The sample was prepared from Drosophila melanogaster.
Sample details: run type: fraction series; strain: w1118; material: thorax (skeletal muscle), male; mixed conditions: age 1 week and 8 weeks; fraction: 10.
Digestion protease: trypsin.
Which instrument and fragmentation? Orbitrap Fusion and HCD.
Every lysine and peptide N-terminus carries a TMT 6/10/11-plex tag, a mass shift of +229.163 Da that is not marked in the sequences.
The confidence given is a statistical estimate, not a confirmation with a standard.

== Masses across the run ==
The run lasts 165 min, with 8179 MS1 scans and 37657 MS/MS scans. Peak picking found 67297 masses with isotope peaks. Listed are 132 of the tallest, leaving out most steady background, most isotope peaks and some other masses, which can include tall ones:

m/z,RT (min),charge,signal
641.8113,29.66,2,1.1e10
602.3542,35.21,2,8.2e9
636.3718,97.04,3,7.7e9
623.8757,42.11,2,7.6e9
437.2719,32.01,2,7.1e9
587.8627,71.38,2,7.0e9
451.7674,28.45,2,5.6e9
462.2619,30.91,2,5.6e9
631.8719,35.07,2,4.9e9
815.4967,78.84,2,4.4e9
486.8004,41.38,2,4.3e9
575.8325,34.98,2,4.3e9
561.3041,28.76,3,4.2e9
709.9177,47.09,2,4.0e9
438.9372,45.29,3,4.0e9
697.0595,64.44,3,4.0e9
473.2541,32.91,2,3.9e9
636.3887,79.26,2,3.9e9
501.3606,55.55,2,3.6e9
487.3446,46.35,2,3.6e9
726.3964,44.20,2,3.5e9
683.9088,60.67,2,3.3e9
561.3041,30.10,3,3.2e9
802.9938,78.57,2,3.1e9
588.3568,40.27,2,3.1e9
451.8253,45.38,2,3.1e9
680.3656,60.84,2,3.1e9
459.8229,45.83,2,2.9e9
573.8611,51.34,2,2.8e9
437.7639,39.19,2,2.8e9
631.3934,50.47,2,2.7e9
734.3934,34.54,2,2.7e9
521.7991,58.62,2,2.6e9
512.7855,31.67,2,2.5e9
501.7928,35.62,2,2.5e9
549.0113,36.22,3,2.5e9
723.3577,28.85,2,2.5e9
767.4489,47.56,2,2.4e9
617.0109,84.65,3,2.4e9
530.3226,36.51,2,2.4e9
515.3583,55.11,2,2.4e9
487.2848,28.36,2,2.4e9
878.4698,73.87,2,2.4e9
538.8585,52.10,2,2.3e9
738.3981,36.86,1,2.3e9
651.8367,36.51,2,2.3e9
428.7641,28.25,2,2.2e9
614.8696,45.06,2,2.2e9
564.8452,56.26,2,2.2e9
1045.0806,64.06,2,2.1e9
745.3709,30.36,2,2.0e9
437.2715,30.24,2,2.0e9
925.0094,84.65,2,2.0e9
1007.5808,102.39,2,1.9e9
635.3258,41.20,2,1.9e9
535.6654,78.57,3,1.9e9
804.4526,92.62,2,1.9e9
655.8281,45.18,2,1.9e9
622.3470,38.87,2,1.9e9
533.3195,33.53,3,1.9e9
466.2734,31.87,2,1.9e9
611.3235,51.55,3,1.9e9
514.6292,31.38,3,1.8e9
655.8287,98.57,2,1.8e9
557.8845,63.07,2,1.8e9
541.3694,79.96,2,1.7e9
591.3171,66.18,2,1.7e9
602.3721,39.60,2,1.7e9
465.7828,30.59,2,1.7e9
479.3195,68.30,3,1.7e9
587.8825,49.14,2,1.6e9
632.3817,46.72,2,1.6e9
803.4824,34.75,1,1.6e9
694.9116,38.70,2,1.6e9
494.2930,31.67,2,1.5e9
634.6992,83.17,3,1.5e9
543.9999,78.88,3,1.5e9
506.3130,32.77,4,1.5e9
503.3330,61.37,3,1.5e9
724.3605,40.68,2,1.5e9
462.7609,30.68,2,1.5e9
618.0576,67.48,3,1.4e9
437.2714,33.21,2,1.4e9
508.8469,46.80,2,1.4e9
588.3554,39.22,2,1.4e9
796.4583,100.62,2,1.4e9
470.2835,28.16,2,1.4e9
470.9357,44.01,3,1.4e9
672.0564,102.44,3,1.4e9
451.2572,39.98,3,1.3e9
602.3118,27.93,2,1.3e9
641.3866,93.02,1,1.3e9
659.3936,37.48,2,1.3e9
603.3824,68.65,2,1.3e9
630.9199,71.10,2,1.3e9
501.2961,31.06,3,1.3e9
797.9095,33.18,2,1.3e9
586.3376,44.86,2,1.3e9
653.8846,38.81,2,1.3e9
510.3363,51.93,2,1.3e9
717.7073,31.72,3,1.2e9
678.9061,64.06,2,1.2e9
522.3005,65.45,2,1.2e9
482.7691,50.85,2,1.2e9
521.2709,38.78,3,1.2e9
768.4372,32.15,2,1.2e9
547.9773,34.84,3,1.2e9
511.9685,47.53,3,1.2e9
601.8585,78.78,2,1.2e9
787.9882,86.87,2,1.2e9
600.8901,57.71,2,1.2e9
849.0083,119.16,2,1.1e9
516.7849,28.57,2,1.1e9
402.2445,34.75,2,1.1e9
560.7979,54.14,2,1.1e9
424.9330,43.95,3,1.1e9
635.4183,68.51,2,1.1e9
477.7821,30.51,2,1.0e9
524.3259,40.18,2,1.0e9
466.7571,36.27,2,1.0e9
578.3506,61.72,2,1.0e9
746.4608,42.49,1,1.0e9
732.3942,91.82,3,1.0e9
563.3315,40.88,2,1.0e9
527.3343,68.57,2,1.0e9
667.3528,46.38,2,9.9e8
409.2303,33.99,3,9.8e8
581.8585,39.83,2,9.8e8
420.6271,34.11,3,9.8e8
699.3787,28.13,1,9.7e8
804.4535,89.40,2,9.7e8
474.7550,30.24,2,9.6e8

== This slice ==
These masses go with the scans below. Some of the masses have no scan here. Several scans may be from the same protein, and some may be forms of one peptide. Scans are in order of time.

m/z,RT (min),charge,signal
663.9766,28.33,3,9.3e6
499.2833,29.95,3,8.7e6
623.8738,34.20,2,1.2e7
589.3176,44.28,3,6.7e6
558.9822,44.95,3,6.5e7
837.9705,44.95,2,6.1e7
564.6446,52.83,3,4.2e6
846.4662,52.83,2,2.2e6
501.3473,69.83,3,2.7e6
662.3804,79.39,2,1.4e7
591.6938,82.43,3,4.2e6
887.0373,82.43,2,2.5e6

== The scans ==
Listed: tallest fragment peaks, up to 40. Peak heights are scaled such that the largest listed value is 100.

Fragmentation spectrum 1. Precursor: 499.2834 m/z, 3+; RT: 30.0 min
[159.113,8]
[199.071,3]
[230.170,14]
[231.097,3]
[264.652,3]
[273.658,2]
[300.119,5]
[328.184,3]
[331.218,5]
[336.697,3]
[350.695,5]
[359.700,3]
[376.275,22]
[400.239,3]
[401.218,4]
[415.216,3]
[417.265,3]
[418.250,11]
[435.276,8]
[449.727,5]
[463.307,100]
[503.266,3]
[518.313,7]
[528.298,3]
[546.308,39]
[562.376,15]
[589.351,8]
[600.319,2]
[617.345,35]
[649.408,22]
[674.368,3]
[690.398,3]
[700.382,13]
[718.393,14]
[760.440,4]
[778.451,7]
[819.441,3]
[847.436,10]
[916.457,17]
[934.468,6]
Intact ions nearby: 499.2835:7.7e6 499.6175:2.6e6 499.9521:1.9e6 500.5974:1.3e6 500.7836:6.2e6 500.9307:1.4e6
Top hit: TSQATESVSK
Reliability: 99%
Ion assignments:
230.170  intact tag
231.097  internal TE
331.218  b1
376.275  y1
400.239  b2-H2O
418.250  b2
463.307  y2
518.313  a3
528.298  b3-H2O
546.308  b3
562.376  y3
589.351  a4
600.319  b4-NH3
617.345  b4
649.408  y4
690.398  a5
700.382  b5-H2O
718.393  b5
760.440  y5-H2O
778.451  y5
819.441  a6
847.436  b6
916.457  b7-H2O
934.468  b7

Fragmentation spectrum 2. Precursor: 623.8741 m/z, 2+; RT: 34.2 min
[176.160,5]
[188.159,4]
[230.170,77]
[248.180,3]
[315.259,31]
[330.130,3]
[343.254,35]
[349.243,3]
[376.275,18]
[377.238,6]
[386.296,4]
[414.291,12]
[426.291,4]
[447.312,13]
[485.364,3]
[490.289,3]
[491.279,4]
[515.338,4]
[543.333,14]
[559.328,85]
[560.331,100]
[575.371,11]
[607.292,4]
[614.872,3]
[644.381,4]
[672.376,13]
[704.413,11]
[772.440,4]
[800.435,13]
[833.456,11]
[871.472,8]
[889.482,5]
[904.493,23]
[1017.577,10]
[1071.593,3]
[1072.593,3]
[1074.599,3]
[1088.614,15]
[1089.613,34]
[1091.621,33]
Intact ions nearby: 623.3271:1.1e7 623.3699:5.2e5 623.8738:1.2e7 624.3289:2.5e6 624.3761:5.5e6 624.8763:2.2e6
Top hit: LAEEQAK
Reliability: 99%
Ion assignments:
230.170  intact tag
315.259  a1
330.130  internal AEE
343.254  b1
376.275  y1
386.296  a2
414.291  b2
447.312  y2
515.338  a3
543.333  b3
575.371  y3
614.872  p-H2O²⁺
644.381  a4
672.376  b4
704.413  y4
772.440  a5
800.435  b5
833.456  y5
871.472  b6
904.493  y6

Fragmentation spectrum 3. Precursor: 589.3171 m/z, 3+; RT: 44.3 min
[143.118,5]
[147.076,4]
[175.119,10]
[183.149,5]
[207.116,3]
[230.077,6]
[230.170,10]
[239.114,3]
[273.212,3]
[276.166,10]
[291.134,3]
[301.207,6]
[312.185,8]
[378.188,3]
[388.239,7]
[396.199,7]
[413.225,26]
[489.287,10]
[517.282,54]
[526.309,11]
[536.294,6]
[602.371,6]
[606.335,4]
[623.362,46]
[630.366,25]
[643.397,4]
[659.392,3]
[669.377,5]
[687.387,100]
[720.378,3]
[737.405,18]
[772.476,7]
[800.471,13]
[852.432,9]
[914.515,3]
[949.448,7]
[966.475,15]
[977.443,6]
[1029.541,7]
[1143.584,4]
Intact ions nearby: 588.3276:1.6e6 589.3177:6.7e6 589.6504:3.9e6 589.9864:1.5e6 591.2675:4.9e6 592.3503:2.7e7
Top hit: ASELGINDNPIHTR
Reliability: 99%
Ion assignments:
175.119  y1
207.116  y3²⁺
230.077  internal ND
230.170  intact tag
239.114  internal HT
273.212  a1
276.166  y2
301.207  b1
312.185  y5²⁺
388.239  b2
396.199  y3-NH3
413.225  y3
489.287  a3
517.282  b3
526.309  y4
602.371  a4
606.335  y5-NH3
623.362  y5
630.366  b4
659.392  a5
669.377  b5-H2O
687.387  b5
720.378  y6-NH3
737.405  y6
772.476  a6
800.471  b6
852.432  y7
914.515  b7
949.448  y8-NH3
966.475  y8
1029.541  b8
1143.584  b9

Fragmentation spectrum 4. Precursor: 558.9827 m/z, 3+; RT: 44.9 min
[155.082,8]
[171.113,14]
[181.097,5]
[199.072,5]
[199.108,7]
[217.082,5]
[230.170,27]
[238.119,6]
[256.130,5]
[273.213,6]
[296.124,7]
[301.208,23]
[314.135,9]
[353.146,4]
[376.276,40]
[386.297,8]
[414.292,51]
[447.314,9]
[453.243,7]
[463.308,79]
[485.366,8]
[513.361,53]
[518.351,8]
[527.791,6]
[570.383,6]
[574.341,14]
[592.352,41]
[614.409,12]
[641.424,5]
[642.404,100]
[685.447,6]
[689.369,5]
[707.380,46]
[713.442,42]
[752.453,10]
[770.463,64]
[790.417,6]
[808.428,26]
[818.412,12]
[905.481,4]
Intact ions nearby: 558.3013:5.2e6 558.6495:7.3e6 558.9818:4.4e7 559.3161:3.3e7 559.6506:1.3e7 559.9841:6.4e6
Top hit: ALVEAGPTDESK
Reliability: 99%
Ion assignments:
155.082  internal GP
171.113  internal PT-CO
181.097  internal PT-H2O
199.072  internal TD-H2O
199.108  internal PT
217.082  internal TD
230.170  intact tag
238.119  internal GPT-H2O
256.130  internal GPT
273.213  a1
296.124  internal PTD-H2O
301.208  b1
314.135  internal PTD
376.276  y1
386.297  a2
414.292  b2
453.243  y6²⁺
463.308  y2
485.366  a3
513.361  b3
574.341  y3-H2O
592.352  y3
614.409  a4
642.404  b4
685.447  a5
689.369  y4-H2O
707.380  y4
713.442  b5
752.453  b6-H2O
770.463  b6
790.417  y5-H2O
808.428  y5
905.481  y6

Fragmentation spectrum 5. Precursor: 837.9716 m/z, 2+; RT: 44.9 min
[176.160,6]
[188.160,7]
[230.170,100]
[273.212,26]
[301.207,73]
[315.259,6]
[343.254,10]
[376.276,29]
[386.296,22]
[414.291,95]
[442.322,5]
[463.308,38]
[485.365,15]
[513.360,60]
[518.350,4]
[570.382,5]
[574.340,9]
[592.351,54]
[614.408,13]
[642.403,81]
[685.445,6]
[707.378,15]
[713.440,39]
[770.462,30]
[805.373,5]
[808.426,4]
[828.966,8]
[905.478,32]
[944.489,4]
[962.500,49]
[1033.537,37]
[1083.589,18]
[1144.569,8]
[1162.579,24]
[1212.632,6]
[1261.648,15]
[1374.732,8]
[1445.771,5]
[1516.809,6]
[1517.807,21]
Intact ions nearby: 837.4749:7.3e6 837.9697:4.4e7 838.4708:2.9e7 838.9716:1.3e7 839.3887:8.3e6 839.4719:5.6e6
The same neutral mass as scan 4, in a different charge state and at about the same time. The peaks in common include that scan's b5, b6, y1, y2, y3, y4, y5 and y6.
Top hit: ALVEAGPTDESK
Reliability: 99%
Ion assignments:
230.170  intact tag
273.212  a1
301.207  b1
376.276  y1
386.296  a2
414.291  b2
463.308  y2
485.365  a3
513.360  b3
574.340  y3-H2O
592.351  y3
614.408  a4
642.403  b4
685.445  a5
707.378  y4
713.440  b5
770.462  b6
808.426  y5
828.966  p-H2O²⁺
905.478  y6
944.489  y7-H2O
962.500  y7
1033.537  y8
1083.589  b9
1144.569  y9-H2O
1162.579  y9
1212.632  b10
1261.648  y10
1374.732  y11

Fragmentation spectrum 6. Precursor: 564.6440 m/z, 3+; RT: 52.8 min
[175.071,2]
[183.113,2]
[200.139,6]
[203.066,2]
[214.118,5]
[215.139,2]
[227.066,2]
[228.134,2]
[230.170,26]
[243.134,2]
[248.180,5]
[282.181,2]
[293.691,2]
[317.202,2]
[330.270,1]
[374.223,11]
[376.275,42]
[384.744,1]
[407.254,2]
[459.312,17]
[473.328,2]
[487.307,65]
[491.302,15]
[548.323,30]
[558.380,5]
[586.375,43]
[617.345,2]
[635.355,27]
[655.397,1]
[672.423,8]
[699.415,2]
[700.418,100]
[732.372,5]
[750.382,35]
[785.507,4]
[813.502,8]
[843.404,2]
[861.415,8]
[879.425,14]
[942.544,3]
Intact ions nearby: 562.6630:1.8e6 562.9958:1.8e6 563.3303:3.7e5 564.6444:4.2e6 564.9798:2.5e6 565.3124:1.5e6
Top hit: SGIVNIEDSGDK
Reliability: 99%
Ion assignments:
175.071  internal DS-CO
200.139  internal NI-CO
203.066  internal DS
214.118  internal VN
215.139  internal IE-CO
228.134  internal NI
230.170  intact tag
243.134  internal IE
317.202  b1
374.223  b2
376.275  y1
459.312  a3
487.307  b3
491.302  y2
548.323  y3
558.380  a4
586.375  b4
617.345  y4-H2O
635.355  y4
672.423  a5
700.418  b5
732.372  y5-H2O
750.382  y5
785.507  a6
813.502  b6
861.415  y6-H2O
879.425  y6
942.544  b7

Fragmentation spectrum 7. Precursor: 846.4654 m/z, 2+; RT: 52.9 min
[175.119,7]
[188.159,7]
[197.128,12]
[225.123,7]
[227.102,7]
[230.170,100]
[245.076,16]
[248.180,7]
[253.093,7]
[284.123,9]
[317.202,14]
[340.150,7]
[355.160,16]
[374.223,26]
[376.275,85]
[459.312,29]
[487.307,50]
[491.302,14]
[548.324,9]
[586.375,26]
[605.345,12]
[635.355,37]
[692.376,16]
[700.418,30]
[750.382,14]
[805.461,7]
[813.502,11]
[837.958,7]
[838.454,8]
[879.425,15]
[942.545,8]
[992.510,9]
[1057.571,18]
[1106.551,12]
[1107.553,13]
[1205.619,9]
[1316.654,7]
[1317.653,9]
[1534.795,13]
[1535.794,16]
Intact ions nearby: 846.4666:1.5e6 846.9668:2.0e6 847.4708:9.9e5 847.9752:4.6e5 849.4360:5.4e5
The same neutral mass as scan 6, in a different charge state and at about the same time. Recurring here: scan 6's b6, b7, y1, y2, y3, y4, y5 and y6.
Top hit: SGIVNIEDSGDK
Reliability: 99%
Ion assignments:
230.170  intact tag
245.076  internal ED
317.202  b1
374.223  b2
376.275  y1
459.312  a3
487.307  b3
491.302  y2
548.324  y3
586.375  b4
635.355  y4
700.418  b5
750.382  y5
813.502  b6
837.958  p-NH3²⁺
838.454  p-NH3²⁺+i
879.425  y6
942.545  b7
992.510  y7
1057.571  b8
1106.551  y8
1107.553  y8+i
1205.619  y9
1316.654  b11
1317.653  b11+i

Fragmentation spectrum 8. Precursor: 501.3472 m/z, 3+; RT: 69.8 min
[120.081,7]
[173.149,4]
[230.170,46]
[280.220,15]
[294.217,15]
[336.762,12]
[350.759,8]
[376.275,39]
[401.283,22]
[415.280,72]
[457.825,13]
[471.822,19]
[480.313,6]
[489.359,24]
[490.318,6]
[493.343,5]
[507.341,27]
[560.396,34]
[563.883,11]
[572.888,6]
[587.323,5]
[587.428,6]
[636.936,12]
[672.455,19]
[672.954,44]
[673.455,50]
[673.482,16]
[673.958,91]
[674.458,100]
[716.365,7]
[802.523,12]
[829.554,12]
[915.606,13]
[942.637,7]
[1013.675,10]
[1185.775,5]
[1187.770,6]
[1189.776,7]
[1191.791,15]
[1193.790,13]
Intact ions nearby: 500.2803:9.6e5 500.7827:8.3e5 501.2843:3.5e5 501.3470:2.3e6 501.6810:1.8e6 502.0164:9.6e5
Top hit: KEILAIK
Reliability: 80%
Competing matches: KIELAIK (20%)
These differ by one swap of neighbours.
Ion assignments, assuming the first:
230.170  intact tag
294.217  b1²⁺
376.275  y1
415.280  b3²⁺
471.822  b4²⁺
489.359  y2
507.341  b5²⁺
560.396  y3
563.883  b6²⁺
587.428  b1
673.482  y4
829.554  b3
915.606  y6
942.637  b4
1013.675  b5

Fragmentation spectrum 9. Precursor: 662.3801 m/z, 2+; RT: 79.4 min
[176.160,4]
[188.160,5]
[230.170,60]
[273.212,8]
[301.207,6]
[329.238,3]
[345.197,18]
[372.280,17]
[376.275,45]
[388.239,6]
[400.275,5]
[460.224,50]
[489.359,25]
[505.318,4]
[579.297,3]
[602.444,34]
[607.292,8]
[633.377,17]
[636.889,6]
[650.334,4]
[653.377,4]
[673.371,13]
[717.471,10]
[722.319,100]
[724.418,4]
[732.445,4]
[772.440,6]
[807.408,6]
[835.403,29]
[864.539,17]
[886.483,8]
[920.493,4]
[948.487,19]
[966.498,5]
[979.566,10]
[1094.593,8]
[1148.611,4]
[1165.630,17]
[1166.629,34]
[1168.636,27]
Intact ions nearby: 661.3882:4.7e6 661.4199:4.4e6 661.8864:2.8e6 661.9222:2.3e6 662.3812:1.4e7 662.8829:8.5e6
Top hit: DDFDILK
Reliability: 99%
Ion assignments:
230.170  intact tag
345.197  b1
376.275  y1
460.224  b2
489.359  y2
579.297  a3
602.444  y3
607.292  b3
653.377  p-H2O²⁺
717.471  y4
722.319  b4
807.408  a5
835.403  b5
864.539  y5
920.493  a6
948.487  b6
979.566  y6

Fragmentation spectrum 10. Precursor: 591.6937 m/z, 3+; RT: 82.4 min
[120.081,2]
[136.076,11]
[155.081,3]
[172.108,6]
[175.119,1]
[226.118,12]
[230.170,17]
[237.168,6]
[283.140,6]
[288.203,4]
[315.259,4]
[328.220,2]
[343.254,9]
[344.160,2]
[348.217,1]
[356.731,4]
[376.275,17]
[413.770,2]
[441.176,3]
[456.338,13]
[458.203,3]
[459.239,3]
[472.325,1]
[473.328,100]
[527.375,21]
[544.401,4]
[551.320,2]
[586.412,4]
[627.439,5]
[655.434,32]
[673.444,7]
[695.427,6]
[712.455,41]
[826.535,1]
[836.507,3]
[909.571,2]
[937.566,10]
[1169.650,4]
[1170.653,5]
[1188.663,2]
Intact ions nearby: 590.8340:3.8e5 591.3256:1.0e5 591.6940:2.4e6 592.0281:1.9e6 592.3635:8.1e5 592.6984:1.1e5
Top hit: ILAQGPQYSIPK
Reliability: 99%
Ion assignments:
136.076  immonium Y
155.081  internal GP
226.118  internal PQ
230.170  intact tag
237.168  y2²⁺
283.140  internal QGP
315.259  a1
328.220  y4-H2O²⁺
343.254  b1
376.275  y1
456.338  b2
473.328  y2
527.375  b3
586.412  y3
627.439  a4
655.434  b4
673.444  y4
695.427  b5-NH3
712.455  b5
836.507  y5
909.571  a7
937.566  b7
1169.650  b9-H2O

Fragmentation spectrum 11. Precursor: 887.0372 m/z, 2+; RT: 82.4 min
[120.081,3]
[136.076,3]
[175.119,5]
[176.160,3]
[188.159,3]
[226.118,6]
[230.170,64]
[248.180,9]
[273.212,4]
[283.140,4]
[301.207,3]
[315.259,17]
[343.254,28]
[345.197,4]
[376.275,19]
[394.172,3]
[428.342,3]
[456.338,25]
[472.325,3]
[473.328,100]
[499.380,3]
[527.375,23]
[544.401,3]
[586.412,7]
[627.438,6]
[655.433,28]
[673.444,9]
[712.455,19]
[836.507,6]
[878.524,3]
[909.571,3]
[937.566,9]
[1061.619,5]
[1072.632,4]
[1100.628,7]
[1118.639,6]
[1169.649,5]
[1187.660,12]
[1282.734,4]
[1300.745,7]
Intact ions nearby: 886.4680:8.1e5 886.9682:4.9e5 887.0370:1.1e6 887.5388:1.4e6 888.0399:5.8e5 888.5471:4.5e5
The same neutral mass as scan 10, at another charge and at about the same time. Recurring here: scan 10's b4, b5, b7, y1, y2, y3, y4 and y5.
Top hit: ILAQGPQYSIPK
Reliability: 99%
Ion assignments:
136.076  immonium Y
226.118  internal PQ
230.170  intact tag
283.140  internal QGP
315.259  a1
343.254  b1
376.275  y1
428.342  a2
456.338  b2
473.328  y2
499.380  a3
527.375  b3
586.412  y3
627.438  a4
655.433  b4
673.444  y4
712.455  b5
836.507  y5
878.524  p-NH3²⁺
909.571  a7
937.566  b7
1061.619  y7
1072.632  a8
1100.628  b8
1118.639  y8
1169.649  b9-H2O
1187.660  b9
1282.734  b10-H2O
1300.745  b10

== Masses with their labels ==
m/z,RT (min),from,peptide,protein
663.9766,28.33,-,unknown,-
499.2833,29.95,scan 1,TSQATESVSK,"Uncharacterized protein, isoform T (M9PDW8)"
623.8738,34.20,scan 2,LAEEQAK,RH51979p (Q8IGD2)
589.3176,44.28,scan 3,ASELGINDNPIHTR,Nmd3
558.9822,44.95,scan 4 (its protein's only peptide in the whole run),ALVEAGPTDESK,Hibch (rests on one peptide)
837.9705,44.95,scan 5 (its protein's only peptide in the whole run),ALVEAGPTDESK,Hibch (rests on one peptide)
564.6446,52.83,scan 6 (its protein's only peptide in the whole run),SGIVNIEDSGDK,Csl4 (rests on one peptide)
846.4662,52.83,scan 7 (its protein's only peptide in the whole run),SGIVNIEDSGDK,Csl4 (rests on one peptide)
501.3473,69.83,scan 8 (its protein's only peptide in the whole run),KEILAIK (uncertain),"cmet, if the peptide is right (rests on one peptide)"
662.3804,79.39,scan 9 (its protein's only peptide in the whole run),DDFDILK,gek (rests on one peptide)
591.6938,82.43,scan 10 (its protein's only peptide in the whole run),ILAQGPQYSIPK,fred (rests on one peptide)
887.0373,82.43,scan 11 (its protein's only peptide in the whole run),ILAQGPQYSIPK,fred (rests on one peptide)